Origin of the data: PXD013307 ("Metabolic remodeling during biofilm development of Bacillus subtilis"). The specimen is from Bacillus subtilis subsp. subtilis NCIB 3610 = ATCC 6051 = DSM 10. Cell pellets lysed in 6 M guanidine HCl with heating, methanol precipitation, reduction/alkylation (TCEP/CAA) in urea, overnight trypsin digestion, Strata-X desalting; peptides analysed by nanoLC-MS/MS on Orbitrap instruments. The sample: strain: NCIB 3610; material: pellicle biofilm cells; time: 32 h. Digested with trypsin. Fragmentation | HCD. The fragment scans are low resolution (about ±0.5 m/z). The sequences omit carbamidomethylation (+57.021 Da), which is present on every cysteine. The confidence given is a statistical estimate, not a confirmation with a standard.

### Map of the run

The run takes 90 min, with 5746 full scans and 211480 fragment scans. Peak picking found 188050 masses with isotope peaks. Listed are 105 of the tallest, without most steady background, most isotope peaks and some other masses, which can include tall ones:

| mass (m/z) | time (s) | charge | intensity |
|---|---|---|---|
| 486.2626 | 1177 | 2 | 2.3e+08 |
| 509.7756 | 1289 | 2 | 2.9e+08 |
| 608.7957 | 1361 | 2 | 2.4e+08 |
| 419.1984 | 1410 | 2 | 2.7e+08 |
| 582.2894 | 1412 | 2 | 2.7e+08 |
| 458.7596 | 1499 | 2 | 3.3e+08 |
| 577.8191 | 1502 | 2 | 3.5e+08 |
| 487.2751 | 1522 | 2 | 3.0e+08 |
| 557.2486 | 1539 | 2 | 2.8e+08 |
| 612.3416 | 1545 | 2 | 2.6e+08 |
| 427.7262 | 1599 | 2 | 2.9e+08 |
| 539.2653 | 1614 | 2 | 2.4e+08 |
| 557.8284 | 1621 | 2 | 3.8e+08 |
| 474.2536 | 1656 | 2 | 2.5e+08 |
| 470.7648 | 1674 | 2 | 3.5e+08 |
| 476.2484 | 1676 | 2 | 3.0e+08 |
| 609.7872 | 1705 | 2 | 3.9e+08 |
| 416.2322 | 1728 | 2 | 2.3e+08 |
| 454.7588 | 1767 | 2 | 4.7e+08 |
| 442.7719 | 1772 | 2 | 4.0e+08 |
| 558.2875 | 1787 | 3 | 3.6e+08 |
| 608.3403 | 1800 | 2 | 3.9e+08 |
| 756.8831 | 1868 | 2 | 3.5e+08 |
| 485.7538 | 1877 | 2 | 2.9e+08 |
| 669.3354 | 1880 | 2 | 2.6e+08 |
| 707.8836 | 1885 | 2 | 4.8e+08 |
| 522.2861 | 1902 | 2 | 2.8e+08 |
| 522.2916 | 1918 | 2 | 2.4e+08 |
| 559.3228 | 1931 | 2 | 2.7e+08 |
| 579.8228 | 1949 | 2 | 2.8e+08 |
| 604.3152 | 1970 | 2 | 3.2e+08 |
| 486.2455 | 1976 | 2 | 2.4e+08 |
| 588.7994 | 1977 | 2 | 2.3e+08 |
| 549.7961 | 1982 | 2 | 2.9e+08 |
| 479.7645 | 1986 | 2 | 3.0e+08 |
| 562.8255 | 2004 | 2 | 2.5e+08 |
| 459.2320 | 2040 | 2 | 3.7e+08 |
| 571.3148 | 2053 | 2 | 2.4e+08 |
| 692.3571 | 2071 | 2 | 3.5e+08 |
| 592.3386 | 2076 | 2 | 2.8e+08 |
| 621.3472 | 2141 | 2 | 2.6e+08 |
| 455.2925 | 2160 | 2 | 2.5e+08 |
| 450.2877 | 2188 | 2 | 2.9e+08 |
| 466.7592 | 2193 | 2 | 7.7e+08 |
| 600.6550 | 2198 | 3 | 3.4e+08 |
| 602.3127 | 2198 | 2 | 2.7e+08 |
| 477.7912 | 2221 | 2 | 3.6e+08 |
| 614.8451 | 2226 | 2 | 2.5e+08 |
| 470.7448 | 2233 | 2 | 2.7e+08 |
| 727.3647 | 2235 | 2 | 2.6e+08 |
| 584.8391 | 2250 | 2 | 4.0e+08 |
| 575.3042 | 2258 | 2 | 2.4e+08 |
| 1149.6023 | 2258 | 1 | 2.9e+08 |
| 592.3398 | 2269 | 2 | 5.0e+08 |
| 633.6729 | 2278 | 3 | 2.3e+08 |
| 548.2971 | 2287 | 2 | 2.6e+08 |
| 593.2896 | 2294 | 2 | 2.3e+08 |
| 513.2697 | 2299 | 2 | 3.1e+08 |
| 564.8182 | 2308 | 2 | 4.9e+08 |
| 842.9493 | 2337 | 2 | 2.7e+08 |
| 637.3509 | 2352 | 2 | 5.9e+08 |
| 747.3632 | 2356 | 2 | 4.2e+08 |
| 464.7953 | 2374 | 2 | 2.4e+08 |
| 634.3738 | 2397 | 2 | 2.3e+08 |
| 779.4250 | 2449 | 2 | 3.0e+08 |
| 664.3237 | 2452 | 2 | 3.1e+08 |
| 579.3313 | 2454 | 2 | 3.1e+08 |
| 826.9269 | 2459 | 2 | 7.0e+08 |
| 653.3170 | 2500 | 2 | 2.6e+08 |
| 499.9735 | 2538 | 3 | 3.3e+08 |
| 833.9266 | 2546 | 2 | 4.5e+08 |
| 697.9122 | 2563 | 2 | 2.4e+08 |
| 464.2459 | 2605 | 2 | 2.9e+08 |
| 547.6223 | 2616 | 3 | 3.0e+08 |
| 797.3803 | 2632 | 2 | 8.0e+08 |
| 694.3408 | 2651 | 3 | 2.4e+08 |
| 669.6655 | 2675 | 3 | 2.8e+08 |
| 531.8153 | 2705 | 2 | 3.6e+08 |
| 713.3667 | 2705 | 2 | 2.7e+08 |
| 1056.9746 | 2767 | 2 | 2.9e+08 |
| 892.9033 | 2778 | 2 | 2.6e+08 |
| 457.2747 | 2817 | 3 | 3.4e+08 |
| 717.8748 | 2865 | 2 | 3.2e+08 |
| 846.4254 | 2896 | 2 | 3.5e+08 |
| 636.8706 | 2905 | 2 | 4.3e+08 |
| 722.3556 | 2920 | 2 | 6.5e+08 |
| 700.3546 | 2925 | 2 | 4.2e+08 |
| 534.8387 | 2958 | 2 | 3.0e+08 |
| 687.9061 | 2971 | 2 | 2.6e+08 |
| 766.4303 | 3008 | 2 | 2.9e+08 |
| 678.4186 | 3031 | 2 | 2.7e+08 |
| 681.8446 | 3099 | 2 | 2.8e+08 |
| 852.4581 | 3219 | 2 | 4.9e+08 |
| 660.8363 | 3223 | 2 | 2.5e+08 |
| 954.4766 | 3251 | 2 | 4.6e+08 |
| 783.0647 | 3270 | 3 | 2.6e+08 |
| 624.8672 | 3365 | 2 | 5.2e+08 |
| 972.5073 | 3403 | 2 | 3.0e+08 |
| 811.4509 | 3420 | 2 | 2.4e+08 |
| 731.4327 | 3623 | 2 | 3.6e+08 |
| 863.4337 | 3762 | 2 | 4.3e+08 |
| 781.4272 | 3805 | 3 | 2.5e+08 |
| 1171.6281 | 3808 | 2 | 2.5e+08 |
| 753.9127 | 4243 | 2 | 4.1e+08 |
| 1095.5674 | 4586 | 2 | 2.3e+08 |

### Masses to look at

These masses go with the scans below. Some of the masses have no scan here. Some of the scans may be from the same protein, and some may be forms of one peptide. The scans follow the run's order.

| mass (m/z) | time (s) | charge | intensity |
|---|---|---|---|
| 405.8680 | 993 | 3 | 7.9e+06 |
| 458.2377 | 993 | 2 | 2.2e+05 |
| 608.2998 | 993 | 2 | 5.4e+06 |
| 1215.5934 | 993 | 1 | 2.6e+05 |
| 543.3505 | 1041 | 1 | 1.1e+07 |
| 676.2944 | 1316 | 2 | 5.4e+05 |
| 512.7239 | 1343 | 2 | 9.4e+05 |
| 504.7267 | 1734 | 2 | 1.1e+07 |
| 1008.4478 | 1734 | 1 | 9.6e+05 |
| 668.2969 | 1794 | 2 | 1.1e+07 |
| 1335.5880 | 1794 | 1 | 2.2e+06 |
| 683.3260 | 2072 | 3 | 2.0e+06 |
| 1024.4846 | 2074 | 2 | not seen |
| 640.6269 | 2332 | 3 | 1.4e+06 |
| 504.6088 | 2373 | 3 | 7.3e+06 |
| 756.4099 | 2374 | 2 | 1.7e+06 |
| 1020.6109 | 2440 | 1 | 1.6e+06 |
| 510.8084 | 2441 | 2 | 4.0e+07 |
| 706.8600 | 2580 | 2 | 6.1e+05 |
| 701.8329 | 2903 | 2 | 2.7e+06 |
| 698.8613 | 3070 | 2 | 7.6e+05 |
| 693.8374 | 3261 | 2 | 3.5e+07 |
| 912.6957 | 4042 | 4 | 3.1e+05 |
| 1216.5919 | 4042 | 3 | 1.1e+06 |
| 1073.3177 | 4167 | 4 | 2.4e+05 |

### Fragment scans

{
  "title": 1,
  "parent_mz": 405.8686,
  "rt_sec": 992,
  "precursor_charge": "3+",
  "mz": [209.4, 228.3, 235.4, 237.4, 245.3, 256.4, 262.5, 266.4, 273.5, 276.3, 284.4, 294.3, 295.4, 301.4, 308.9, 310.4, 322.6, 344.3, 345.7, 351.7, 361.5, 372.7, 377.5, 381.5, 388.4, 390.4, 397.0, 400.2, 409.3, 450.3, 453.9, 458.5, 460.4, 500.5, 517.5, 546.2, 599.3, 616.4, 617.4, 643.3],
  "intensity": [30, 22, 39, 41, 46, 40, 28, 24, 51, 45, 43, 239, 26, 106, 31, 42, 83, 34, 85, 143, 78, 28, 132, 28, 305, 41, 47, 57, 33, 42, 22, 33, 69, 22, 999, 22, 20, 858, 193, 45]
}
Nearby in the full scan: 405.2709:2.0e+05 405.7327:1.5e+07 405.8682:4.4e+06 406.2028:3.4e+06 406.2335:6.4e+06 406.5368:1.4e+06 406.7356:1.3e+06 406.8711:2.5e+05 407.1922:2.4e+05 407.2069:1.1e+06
Fragment matches:
310.4: y2 +YK
409.3: y3 +V
322.6: y5^2 +PH
458.5: y8^2 +TGN
301.4: b2 +YH
Shortlist:
1. YHTGNPHVYK | 99%
Protein: Glucose-6-phosphate 3-dehydrogenase (ntdC, O07564)

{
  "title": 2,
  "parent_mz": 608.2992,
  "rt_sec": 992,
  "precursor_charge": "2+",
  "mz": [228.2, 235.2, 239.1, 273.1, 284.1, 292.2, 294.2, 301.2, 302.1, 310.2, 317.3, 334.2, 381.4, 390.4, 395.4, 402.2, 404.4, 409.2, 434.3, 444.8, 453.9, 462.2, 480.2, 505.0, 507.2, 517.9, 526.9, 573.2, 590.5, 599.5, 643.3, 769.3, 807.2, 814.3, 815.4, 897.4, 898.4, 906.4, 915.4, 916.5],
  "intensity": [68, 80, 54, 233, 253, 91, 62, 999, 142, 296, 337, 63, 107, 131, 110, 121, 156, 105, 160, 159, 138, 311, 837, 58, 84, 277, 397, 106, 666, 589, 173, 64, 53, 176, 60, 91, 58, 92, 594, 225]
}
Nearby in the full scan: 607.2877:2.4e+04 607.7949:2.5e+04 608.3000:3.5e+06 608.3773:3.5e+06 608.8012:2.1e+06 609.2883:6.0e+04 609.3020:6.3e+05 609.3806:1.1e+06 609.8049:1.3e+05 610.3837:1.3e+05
The same neutral mass as scan 1, at another charge and at about the same time. The peaks in common include that scan's b2, y2 and y3.
Fragment matches:
310.2: y2 +YK
409.2: y3 +V
643.3: y5 +PH
814.3: y7 +GN
915.4: y8 +T
526.9: y9^2 +H
301.2: b2 +YH
402.2: b3 +T
573.2: b5 +GN
807.2: b7 +PH
906.4: b8 +V
453.9: b8^2
292.2: y2-H2O
517.9: y9-H2O^2
284.1: b2-NH3
273.1: a2
599.5: parent-H2O^2
815.4: y7 M+1
916.5: y8 M+1
Shortlist:
1. YHTGNPHVYK | 99%
Protein: Glucose-6-phosphate 3-dehydrogenase (ntdC, O07564)

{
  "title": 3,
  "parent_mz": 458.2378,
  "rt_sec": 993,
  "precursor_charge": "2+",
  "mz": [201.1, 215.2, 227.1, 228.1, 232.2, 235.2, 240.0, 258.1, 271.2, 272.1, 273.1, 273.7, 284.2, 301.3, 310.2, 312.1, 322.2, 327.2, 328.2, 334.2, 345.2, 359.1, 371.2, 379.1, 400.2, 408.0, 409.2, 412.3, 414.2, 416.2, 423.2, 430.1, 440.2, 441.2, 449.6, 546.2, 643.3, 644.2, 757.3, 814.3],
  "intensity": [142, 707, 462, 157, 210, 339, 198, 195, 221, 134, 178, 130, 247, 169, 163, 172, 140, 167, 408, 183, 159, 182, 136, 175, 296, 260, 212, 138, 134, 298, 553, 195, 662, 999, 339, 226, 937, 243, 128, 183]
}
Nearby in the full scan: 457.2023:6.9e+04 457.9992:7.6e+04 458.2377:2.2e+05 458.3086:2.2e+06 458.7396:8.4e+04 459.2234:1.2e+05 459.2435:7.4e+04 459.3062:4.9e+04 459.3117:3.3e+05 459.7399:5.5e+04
Compared with scan 2, the neutral mass is about 300.12 Da lighter. The two peak together, so the shorter may have broken off the longer in the ion source. Recurring here: that scan's y2, y3, y5 and y7. Shifted by that mass: scan 2's b5 to 273.1 (b3 here).
Fragment matches:
310.2: y2 +YK
409.2: y3 +V
546.2: y4 +H
273.7: y4^2
643.3: y5 +P
322.2: y5^2
757.3: y6 +N
379.1: y6^2
814.3: y7 +G
273.1: b3 +TGN
449.6: parent-H2O^2
644.2: y5 M+1
Shortlist:
1. TGNPHVYK | 99%
Protein: Glucose-6-phosphate 3-dehydrogenase (ntdC, O07564)

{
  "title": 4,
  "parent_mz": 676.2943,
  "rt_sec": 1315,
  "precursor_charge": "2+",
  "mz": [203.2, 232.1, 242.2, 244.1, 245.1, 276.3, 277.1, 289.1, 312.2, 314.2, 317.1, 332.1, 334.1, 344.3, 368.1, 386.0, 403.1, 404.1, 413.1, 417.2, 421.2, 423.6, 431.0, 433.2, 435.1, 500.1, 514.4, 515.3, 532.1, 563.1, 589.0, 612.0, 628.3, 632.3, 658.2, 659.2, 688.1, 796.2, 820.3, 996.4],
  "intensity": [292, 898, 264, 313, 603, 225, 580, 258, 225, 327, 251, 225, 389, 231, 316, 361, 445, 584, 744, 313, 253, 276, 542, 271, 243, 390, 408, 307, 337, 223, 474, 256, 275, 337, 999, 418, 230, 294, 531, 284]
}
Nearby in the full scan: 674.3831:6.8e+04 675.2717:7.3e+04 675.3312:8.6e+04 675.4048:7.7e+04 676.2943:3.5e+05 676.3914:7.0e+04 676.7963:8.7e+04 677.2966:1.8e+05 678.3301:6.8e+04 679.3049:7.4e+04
Fragment matches:
232.1: y2 +VN
820.3: y8
203.2: b2 +DS
317.1: b3 +N
404.1: b4 +S
532.1: b5 +Q
289.1: a3
Shortlist:
1. DSNSQPM(+15.99)SVSAVN | 90%
Protein: Glucose-6-phosphate 3-dehydrogenase (ntdC, O07564)

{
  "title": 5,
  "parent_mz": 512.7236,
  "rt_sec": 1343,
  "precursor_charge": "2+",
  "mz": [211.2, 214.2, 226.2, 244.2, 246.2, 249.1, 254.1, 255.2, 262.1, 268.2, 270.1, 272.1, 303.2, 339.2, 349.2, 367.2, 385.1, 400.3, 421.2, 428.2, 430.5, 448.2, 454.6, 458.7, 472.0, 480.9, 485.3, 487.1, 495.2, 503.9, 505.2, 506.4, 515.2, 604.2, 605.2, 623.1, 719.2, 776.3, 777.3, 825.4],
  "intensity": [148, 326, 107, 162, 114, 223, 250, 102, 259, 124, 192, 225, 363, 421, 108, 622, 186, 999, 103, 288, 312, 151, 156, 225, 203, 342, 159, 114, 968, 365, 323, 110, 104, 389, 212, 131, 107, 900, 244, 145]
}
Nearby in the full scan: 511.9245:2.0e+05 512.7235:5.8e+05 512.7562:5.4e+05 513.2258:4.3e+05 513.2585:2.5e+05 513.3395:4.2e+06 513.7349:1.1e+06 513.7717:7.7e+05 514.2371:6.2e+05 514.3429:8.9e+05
Fragment matches:
262.1: y2 +DK
448.2: y3 +W
505.2: y4 +G
604.2: y5 +V
719.2: y6 +D
776.3: y7 +G
249.1: b2 +TM(+15.99)
421.2: b4 +GD
503.9: parent-H2O^2
777.3: y7 M+1
Shortlist:
1. TM(+15.99)GDVGWDK | 99%
Protein: Thioredoxin-like protein SkfH (skfH, O31430)

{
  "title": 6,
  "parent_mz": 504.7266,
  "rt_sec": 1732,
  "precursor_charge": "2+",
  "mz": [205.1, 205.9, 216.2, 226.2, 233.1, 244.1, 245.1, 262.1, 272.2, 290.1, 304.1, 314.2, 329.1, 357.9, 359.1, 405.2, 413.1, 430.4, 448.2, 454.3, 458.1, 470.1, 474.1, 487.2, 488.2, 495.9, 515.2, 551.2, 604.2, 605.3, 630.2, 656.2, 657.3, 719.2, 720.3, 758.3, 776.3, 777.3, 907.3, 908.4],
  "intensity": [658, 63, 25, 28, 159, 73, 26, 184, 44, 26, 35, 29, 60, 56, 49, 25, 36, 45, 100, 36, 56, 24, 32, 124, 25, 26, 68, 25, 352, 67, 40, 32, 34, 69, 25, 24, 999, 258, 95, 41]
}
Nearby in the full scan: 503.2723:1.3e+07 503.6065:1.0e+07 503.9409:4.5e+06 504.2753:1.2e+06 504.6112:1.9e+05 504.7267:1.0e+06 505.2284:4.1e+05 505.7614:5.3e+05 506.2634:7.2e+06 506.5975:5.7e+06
Against scan 5, the neutral mass is about 15.99 Da lighter. The peaks in common include scan 5's y3, y5 and y7. Shifted by that mass: scan 5's b2 to 233.1, b4 to 405.2.
Fragment matches:
448.2: y3 +WDK
604.2: y5 +VG
776.3: y7 +GD
907.3: y8 +M
454.3: y8^2
233.1: b2 +TM
290.1: b3 +G
405.2: b4 +D
487.2: y4-H2O
758.3: y7-H2O
272.2: b3-H2O
205.1: a2
262.1: y2 or a3
605.3: y5 M+1
777.3: y7 M+1
908.4: y8 M+1
Shortlist:
1. TMGDVGWDK | 99%
Protein: Thioredoxin-like protein SkfH (skfH, O31430)

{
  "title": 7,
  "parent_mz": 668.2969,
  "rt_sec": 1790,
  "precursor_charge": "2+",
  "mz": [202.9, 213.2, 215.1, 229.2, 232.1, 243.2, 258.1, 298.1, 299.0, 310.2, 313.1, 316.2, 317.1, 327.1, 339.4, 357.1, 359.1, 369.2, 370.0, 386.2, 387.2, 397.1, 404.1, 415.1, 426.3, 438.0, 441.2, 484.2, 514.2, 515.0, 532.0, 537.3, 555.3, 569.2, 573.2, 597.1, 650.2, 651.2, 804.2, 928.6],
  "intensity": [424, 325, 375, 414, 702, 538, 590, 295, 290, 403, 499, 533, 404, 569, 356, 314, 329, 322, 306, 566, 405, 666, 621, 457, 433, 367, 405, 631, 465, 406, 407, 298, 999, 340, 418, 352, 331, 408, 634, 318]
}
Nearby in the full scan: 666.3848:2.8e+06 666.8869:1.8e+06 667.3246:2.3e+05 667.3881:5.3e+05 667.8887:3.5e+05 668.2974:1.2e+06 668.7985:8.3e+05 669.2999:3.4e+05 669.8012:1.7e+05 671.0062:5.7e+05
Relative to scan 4, this peptide measures about 15.99 Da lighter. The peaks in common include scan 4's b2, b4, b5 and y2. Shifted by that mass: that scan's y8 to 804.2.
Fragment matches:
232.1: y2 +VN
804.2: y8
202.9: b2 +DS
404.1: b4 +NS
532.0: b5 +Q
514.2: b5-H2O
Shortlist:
1. DSNSQPMSVSAVN | 90%
Protein: Glucose-6-phosphate 3-dehydrogenase (ntdC, O07564)

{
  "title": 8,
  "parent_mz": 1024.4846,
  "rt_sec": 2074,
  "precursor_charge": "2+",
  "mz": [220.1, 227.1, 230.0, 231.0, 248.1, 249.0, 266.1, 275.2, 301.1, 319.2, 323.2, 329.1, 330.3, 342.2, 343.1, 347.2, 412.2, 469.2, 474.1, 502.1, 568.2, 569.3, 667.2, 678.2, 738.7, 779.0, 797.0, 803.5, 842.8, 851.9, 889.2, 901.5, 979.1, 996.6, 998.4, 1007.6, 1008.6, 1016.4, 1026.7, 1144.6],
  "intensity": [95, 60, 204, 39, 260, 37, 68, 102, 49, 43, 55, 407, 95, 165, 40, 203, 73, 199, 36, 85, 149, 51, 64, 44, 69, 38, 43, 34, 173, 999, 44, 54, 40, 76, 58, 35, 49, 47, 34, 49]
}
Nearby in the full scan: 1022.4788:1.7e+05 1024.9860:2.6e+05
Fragment matches:
275.2: y2 +KK
412.2: y3 +H
469.2: y4 +G
568.2: y5 +V
667.2: y6 +V
996.6: y9 +SIE
851.9: y15^2
248.1: b2 +CS
347.2: b3 +V
230.0: b2-H2O
329.1: b3-H2O
220.1: a2
319.2: a3
569.3: y5 M+1
Shortlist:
1. CSVPEDCGFSIEVVGHKK | 99%
Protein: Glucose-6-phosphate 3-dehydrogenase (ntdC, O07564)

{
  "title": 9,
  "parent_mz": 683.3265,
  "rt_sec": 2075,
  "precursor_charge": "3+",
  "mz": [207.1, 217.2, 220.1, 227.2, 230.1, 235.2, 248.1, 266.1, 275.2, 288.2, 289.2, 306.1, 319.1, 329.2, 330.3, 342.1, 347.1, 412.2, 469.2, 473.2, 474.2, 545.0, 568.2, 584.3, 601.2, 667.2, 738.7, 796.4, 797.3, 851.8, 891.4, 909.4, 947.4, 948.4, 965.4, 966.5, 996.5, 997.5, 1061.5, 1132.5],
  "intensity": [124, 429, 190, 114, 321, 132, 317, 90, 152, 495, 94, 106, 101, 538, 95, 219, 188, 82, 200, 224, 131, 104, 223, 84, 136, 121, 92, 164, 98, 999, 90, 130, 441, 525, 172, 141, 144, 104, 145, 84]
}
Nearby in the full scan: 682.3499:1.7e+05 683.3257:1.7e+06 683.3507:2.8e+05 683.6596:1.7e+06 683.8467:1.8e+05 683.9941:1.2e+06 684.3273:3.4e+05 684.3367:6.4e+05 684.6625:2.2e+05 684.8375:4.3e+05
The same neutral mass as scan 8, at another charge and at about the same time. Recurring here: scan 8's b2, b3, y2, y3, y4, y5, y9 and y15^2.
Fragment matches:
275.2: y2 +KK
412.2: y3 +H
469.2: y4 +G
235.2: y4^2
568.2: y5 +V
796.4: y7 +EV
909.4: y8 +I
996.5: y9 +S
738.7: y13^2
851.8: y15^2 +PE
248.1: b2 +CS
347.1: b3 +V
230.1: b2-H2O
319.1: a3
601.2: y16^3 or y11^2
797.3: y7 M+1
997.5: y9 M+1
Shortlist:
1. CSVPEDCGFSIEVVGHKK | 99%
Protein: Glucose-6-phosphate 3-dehydrogenase (ntdC, O07564)

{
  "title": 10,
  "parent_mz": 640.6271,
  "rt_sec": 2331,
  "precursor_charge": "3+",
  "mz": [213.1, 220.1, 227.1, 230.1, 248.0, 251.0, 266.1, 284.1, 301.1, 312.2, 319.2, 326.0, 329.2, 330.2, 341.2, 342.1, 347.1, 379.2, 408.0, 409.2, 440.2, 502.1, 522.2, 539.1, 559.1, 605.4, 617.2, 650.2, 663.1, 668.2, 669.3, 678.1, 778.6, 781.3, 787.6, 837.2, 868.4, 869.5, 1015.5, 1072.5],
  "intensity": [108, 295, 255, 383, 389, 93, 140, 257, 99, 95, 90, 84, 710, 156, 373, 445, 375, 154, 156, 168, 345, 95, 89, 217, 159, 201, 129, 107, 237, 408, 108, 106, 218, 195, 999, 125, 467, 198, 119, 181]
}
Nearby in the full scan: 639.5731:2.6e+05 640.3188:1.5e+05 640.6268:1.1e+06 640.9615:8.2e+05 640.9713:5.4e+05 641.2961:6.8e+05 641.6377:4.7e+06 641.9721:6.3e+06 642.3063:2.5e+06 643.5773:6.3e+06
Compared with scan 8, this peptide measures about 128.10 Da lighter. Recurring here: scan 8's b2 and b3. Shifted by that mass: scan 8's y3 to 284.1 (y2 here), y4 to 341.2 (y3 here), y5 to 440.2 (y4 here), y6 to 539.1 (y5 here), y9 to 868.4 (y8 here).
Fragment matches:
284.1: y2 +HK
341.2: y3 +G
440.2: y4 +V
539.1: y5 +V
668.2: y6 +E
868.4: y8 +SI
1015.5: y9 +F
1072.5: y10 +G
617.2: y11^2 +C
787.6: y14^2 +PED
837.2: y15^2 +V
248.0: b2 +CS
347.1: b3 +V
266.1: y2-H2O
522.2: y5-NH3
650.2: y6-H2O
329.2: b3-H2O
319.2: a3
781.3: y7 or b14-H2O^2
669.3: y6 M+1
869.5: y8 M+1
Shortlist:
1. CSVPEDCGFSIEVVGHK | 99%
Protein: Glucose-6-phosphate 3-dehydrogenase (ntdC, O07564)

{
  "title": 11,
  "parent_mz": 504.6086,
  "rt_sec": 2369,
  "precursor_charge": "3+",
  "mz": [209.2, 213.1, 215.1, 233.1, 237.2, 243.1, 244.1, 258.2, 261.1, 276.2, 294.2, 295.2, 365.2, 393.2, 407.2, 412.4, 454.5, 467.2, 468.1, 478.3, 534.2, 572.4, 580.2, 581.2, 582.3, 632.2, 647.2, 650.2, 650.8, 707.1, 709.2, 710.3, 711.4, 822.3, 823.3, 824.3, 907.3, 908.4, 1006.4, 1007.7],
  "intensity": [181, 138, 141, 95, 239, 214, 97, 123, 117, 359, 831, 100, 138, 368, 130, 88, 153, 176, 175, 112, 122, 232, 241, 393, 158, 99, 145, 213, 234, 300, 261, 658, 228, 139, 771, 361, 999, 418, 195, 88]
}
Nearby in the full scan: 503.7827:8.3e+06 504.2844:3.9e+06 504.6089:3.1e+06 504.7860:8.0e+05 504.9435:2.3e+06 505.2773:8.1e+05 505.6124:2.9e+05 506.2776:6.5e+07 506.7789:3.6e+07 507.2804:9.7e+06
Fragment matches:
276.2: y2 +EK
534.2: y4 +EE
647.2: y5 +I
907.3: y7 +PY
454.5: y7^2
1006.4: y8 +V
572.4: y9^2 +H
650.8: y11^2 +GV
707.1: y12^2 +I
213.1: b2 +VI
258.2: y2-H2O
294.2: b6-H2O^2
478.3: a5
908.4: y7 M+1
Shortlist:
1. VIGVHVPYIEEEK | 99%
Protein: Thioredoxin-like protein SkfH (skfH, O31430)

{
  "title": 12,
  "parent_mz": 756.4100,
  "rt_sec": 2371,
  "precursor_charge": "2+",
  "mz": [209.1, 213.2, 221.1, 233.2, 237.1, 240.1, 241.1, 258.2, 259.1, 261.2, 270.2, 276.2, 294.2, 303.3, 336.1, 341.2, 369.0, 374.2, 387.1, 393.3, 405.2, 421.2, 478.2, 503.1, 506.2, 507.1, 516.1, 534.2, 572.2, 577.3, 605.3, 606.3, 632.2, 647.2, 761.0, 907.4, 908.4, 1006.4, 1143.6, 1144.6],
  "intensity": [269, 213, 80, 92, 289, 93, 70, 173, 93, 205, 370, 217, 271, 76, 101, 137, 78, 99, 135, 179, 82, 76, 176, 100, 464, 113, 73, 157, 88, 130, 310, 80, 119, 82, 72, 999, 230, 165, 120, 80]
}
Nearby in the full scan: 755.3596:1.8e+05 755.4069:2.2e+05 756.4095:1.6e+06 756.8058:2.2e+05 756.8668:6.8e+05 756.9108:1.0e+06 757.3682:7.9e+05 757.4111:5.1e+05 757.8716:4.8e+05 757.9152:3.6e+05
Same neutral mass as scan 11, in a different charge state and at about the same time. The peaks in common include that scan's b2, y2, y4, y5, y7, y8 and y9^2.
Fragment matches:
276.2: y2 +EK
405.2: y3 +E
534.2: y4 +E
647.2: y5 +I
907.4: y7 +PY
1006.4: y8 +V
1143.6: y9 +H
572.2: y9^2
213.2: b2 +VI
270.2: b3 +G
369.0: b4 +V
506.2: b5 +H
605.3: b6 +V
303.3: b6^2
258.2: y2-H2O
387.1: y3-H2O
516.1: y4-H2O
341.2: a4
478.2: a5
577.3: a6
507.1: b5 M+1
606.3: b6 M+1
908.4: y7 M+1
1144.6: y9 M+1
Shortlist:
1. VIGVHVPYIEEEK | 99%
Protein: Thioredoxin-like protein SkfH (skfH, O31430)

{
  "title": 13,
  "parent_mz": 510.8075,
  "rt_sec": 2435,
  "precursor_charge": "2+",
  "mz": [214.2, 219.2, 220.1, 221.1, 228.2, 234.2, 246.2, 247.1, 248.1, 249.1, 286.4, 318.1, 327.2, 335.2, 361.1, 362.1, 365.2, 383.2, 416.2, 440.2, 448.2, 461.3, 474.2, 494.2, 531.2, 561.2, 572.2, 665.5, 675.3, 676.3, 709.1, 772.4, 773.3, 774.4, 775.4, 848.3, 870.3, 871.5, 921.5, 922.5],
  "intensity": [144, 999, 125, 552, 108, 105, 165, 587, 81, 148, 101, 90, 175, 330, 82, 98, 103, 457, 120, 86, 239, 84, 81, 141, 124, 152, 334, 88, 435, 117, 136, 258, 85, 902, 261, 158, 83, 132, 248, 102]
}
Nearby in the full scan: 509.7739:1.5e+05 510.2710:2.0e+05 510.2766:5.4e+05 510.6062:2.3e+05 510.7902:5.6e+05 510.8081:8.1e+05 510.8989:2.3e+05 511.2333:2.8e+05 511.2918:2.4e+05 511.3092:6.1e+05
Fragment matches:
234.2: y2 +SK
335.2: y3 +T
448.2: y4 +I
561.2: y5 +I
675.3: y6 +N
774.4: y7 +V
921.5: y8 +F
461.3: y8^2
247.1: b2 +VF
219.2: a2
318.1: a3 or y3-NH3
676.3: y6 M+1
775.4: y7 M+1
922.5: y8 M+1
Shortlist:
1. VFVNIITSK | 99%
Protein: Glucose-6-phosphate 3-dehydrogenase (ntdC, O07564)

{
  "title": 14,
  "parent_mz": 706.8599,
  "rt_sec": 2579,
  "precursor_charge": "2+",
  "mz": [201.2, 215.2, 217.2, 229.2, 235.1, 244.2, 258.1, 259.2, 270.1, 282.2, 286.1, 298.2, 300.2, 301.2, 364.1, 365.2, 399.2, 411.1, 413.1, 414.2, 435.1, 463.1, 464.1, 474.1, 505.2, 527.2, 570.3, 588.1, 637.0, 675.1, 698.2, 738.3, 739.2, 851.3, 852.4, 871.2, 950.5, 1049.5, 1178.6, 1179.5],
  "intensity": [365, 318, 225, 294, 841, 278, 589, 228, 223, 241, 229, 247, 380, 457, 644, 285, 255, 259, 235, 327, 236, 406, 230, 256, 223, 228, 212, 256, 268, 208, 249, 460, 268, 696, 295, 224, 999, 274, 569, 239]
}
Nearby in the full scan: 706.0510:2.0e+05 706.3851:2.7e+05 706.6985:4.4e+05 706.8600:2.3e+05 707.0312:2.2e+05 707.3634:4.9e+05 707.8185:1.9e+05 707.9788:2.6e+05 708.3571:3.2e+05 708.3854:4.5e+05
Fragment matches:
474.1: y4
637.0: y5 +Y
738.3: y6 +T
851.3: y7 +L
950.5: y8 +V
1049.5: y9 +V
1178.6: y10 +E
235.1: b2 +SM(+15.99)
364.1: b3 +E
463.1: b4 +V
675.1: b6 +VL
217.2: b2-H2O
435.1: a4
739.2: y6 M+1
852.4: y7 M+1
1179.5: y10 M+1
Shortlist:
1. SM(+15.99)EVVLTYALDR | 99%
Protein: Thioredoxin-like protein SkfH (skfH, O31430)

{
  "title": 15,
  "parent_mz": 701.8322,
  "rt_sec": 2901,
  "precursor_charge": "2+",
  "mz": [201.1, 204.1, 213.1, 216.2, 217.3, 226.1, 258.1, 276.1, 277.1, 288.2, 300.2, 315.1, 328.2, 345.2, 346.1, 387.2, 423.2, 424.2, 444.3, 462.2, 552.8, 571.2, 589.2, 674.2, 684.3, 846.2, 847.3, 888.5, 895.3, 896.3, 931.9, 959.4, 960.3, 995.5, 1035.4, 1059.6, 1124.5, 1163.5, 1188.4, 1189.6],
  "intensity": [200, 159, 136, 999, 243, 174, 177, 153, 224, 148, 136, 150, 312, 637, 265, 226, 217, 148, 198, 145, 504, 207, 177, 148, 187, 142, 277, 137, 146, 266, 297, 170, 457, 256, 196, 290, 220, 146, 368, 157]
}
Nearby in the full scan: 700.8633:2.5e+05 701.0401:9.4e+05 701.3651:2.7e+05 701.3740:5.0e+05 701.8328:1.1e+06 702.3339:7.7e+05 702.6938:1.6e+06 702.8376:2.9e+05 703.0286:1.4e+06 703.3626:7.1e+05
Fragment matches:
276.1: y2 +EK
423.2: y3 +F
846.2: y6 +EM(+15.99)F
959.4: y7 +L
216.2: b2 +SQ
345.2: b3 +E
444.3: b4 +V
258.1: y2-H2O
328.2: b3-NH3
Shortlist:
1. SQEVLEM(+15.99)FFEK | 99%
Protein: Glucose-6-phosphate 3-dehydrogenase (ntdC, O07564)

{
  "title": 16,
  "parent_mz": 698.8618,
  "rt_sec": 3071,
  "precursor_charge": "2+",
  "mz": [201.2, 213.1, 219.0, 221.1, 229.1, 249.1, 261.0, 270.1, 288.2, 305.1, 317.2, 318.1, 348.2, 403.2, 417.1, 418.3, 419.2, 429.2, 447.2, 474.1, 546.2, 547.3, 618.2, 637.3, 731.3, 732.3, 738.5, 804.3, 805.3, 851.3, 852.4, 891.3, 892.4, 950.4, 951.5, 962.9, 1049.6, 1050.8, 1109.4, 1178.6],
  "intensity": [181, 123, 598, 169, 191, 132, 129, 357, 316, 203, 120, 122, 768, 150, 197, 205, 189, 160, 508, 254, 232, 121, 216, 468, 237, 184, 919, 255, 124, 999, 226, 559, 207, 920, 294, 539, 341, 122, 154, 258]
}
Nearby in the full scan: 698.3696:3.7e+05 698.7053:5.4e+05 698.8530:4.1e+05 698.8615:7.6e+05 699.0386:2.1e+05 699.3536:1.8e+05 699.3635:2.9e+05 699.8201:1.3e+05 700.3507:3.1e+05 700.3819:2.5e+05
Relative to scan 14, this peptide measures about 16.00 Da lighter. Shared peaks include scan 14's y5, y6, y7, y8, y9 and y10. Shifted by that mass: that scan's b2 to 219.0, b3 to 348.2, b4 to 447.2.
Fragment matches:
403.2: y3 +LDR
637.3: y5 +YA
738.5: y6 +T
851.3: y7 +L
950.4: y8 +V
1049.6: y9 +V
1178.6: y10 +E
219.0: b2 +SM
348.2: b3 +E
447.2: b4 +V
546.2: b5 +V
201.2: b2-H2O
429.2: b4-H2O
852.4: y7 M+1
951.5: y8 M+1
1050.8: y9 M+1
Shortlist:
1. SMEVVLTYALDR | 98%
Protein: Thioredoxin-like protein SkfH (skfH, O31430)

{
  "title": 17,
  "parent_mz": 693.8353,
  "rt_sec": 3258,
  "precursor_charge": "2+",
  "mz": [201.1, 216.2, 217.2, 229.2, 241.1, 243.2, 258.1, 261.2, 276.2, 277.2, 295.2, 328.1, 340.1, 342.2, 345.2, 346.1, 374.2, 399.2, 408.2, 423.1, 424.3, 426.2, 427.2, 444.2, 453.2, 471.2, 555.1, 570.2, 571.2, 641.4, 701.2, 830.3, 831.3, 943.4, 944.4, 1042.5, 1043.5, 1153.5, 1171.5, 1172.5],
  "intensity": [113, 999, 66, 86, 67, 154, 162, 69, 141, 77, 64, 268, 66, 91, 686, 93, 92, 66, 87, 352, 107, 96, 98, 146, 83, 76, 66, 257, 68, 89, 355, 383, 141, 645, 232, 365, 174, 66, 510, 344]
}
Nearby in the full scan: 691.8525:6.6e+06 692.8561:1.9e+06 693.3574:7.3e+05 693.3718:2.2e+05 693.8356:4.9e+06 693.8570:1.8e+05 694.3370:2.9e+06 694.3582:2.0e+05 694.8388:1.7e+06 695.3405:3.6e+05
Against scan 15, this peptide measures about 15.99 Da lighter. The peaks in common include scan 15's b2, b3, b4, y2 and y3. Moved by the same mass: scan 15's y6 to 830.3, y7 to 943.4.
Fragment matches:
276.2: y2 +EK
423.1: y3 +F
570.2: y4 +F
701.2: y5 +M
830.3: y6 +E
943.4: y7 +L
1042.5: y8 +V
1171.5: y9 +E
216.2: b2 +SQ
345.2: b3 +E
444.2: b4 +V
258.1: y2-H2O
342.2: y5-H2O^2
1153.5: y9-H2O
641.4: y10-H2O^2
328.1: b3-NH3
426.2: b4-H2O
427.2: b4-NH3
424.3: y3 M+1
571.2: y4 M+1
831.3: y6 M+1
944.4: y7 M+1
1043.5: y8 M+1
1172.5: y9 M+1
Shortlist:
1. SQEVLEMFFEK | 99%
Protein: Glucose-6-phosphate 3-dehydrogenase (ntdC, O07564)

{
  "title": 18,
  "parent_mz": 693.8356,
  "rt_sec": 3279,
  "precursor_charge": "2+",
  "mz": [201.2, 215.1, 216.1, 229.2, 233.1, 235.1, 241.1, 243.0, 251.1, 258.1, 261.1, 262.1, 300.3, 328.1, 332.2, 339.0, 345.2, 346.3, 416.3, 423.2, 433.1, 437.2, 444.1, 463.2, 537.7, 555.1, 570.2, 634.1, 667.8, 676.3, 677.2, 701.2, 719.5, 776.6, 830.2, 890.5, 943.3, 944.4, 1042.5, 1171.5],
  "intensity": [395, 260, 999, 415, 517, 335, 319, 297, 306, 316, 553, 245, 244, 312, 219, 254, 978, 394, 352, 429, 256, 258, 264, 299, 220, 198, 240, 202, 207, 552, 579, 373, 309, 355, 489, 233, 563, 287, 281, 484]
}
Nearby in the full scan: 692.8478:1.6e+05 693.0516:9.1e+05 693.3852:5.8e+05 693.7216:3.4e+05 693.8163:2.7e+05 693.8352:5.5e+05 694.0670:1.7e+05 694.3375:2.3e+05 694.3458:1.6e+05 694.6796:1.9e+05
The same precursor as scan 17 and at about the same time. Recurring here: scan 17's b4, y3, y4, y5, y6, y7, y8 and y9.
Fragment matches:
423.2: y3 +FEK
570.2: y4 +F
701.2: y5 +M
830.2: y6 +E
943.3: y7 +L
1042.5: y8 +V
1171.5: y9 +E
216.1: b2 +SQ
345.2: b3 +E
444.1: b4 +V
463.2: y7-H2O^2
328.1: b3-NH3
944.4: y7 M+1
Shortlist:
1. SQEVLEMFFEK | 99%
Protein: Glucose-6-phosphate 3-dehydrogenase (ntdC, O07564)

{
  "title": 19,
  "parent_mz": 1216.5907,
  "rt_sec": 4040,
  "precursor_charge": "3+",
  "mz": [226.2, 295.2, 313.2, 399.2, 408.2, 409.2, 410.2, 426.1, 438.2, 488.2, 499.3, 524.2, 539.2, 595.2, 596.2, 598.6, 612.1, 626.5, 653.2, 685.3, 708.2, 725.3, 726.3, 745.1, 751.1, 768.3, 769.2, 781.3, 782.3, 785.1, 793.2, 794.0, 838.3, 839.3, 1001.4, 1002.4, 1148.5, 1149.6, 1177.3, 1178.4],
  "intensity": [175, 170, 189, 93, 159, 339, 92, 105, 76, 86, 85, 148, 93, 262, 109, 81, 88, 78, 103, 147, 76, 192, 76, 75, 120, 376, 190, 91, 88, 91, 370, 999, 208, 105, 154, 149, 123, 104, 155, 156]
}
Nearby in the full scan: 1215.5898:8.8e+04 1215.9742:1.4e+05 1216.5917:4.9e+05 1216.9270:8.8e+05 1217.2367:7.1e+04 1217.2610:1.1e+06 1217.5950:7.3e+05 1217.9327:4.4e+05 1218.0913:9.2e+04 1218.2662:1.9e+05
Fragment matches:
409.2: y3 +SFR
524.2: y4 +D
595.2: y5 +A
781.3: y6 +W
838.3: y7 +G
1001.4: y8 +Y
1148.5: y9 +F
745.1: y12^2 +PNE
793.2: y13^2 +P
399.2: b4
725.3: b7 +LNV
708.2: b7-NH3
1177.3: y20^2 or b22-H2O^2
410.2: y3 M+1
596.2: y5 M+1
726.3: b7 M+1
839.3: y7 M+1
1149.6: y9 M+1
Shortlist:
1. LIDGLNVVDCPVPQSLLNDPPNEFYGWADSFR | 90%
Protein: Glucose-6-phosphate 3-dehydrogenase (ntdC, O07564)

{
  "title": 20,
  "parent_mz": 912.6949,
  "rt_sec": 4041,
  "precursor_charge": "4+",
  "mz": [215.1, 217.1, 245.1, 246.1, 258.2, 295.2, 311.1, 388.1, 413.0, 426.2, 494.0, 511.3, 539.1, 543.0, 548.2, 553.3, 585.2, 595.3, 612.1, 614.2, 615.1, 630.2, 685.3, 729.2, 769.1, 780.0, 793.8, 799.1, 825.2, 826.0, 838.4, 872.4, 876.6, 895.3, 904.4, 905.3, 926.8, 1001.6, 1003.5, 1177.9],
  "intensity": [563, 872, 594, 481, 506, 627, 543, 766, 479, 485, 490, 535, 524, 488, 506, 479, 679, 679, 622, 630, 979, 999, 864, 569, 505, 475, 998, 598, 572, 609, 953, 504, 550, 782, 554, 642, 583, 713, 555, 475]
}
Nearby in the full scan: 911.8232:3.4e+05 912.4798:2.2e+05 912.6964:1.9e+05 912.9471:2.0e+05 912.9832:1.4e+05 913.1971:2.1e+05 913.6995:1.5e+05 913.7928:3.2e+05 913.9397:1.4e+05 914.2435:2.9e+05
The same neutral mass as scan 19, at another charge and at about the same time. Shared peaks include that scan's y5, y7 and y8.
Fragment matches:
595.3: y5
838.4: y7 +GW
1001.6: y8 +Y
Shortlist:
1. LIDGLNVVDCPVPQSLLNDPPNEFYGWADSFR | 60%
Protein: Glucose-6-phosphate 3-dehydrogenase (ntdC, O07564), if the peptide is right

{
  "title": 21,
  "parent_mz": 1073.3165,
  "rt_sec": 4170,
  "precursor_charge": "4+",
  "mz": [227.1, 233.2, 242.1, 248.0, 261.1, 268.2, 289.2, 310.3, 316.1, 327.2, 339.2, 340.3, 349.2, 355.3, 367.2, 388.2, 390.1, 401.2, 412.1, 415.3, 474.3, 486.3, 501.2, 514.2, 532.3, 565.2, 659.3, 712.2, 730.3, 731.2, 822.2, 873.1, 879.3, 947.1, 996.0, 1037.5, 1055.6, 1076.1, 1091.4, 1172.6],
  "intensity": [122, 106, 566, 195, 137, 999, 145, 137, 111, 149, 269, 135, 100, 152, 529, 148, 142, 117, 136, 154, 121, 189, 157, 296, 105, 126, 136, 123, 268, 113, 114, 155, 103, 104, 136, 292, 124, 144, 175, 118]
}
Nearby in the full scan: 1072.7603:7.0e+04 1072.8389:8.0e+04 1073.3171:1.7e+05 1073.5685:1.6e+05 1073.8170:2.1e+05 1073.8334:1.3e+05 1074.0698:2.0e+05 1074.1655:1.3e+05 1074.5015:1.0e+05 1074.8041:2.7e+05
Fragment matches:
248.0: y2 +TK
474.3: y4 +II
659.3: y6 +GQ
822.2: y7 +Y
1037.5: y9 +SQ
242.1: b3 +GLA
355.3: b4 +I
565.2: b6 +PI
Shortlist:
1. GLAIPIVLDQNYEIVTTCHVQGIPSFCLLSQYGQIITK selected as M+1 | 80%
Protein: Thioredoxin-like protein SkfH (skfH, O31430), if the peptide is right

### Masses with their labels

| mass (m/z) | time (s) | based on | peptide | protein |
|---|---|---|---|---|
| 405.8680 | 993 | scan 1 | YHTGNPHVYK | ntdC |
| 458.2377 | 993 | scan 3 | TGNPHVYK | ntdC |
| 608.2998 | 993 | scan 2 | YHTGNPHVYK | ntdC |
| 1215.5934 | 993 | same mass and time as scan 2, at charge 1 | YHTGNPHVYK | ntdC |
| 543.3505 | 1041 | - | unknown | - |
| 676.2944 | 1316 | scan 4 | DSNSQPM(+15.99)SVSAVN | ntdC |
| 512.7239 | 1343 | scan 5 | TM(+15.99)GDVGWDK | skfH |
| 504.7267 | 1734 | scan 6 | TMGDVGWDK | skfH |
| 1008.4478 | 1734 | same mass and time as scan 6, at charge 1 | TMGDVGWDK | skfH |
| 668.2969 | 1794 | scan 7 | DSNSQPMSVSAVN | ntdC |
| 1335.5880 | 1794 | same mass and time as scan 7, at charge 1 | DSNSQPMSVSAVN | ntdC |
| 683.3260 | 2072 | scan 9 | CSVPEDCGFSIEVVGHKK | ntdC |
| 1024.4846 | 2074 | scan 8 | CSVPEDCGFSIEVVGHKK | ntdC |
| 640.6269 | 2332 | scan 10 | CSVPEDCGFSIEVVGHK | ntdC |
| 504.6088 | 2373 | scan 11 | VIGVHVPYIEEEK | skfH |
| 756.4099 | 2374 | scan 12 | VIGVHVPYIEEEK | skfH |
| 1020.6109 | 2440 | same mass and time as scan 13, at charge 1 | VFVNIITSK | ntdC |
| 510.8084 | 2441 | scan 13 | VFVNIITSK | ntdC |
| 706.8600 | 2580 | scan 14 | SM(+15.99)EVVLTYALDR | skfH |
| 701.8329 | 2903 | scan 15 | SQEVLEM(+15.99)FFEK | ntdC |
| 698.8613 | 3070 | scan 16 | SMEVVLTYALDR | skfH |
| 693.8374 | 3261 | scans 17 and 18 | SQEVLEMFFEK | ntdC |
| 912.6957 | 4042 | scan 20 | LIDGLNVVDCPVPQSLLNDPPNEFYGWADSFR (uncertain) | ntdC, if the peptide is right |
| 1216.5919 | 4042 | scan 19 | LIDGLNVVDCPVPQSLLNDPPNEFYGWADSFR | ntdC |
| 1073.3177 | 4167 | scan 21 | GLAIPIVLDQNYEIVTTCHVQGIPSFCLLSQYGQIITK selected as M+1 (uncertain) | skfH, if the peptide is right |

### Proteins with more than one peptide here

- Scans 1, 2, 3, 4, 7, 8, 9, 10, 13, 15, 17, 18 and 19: 8 peptides of Glucose-6-phosphate 3-dehydrogenase (ntdC, O07564). These scans cover residues 230-256, 260-301 and 327-350 of its 350 residues. Scan 20 may belong here too.
- Scans 5, 6, 11, 12, 14 and 16: 3 peptides of Thioredoxin-like protein SkfH (skfH, O31430). These scans cover residues 62-86 and 125-133 of its 141 residues. Scan 21 may belong here too.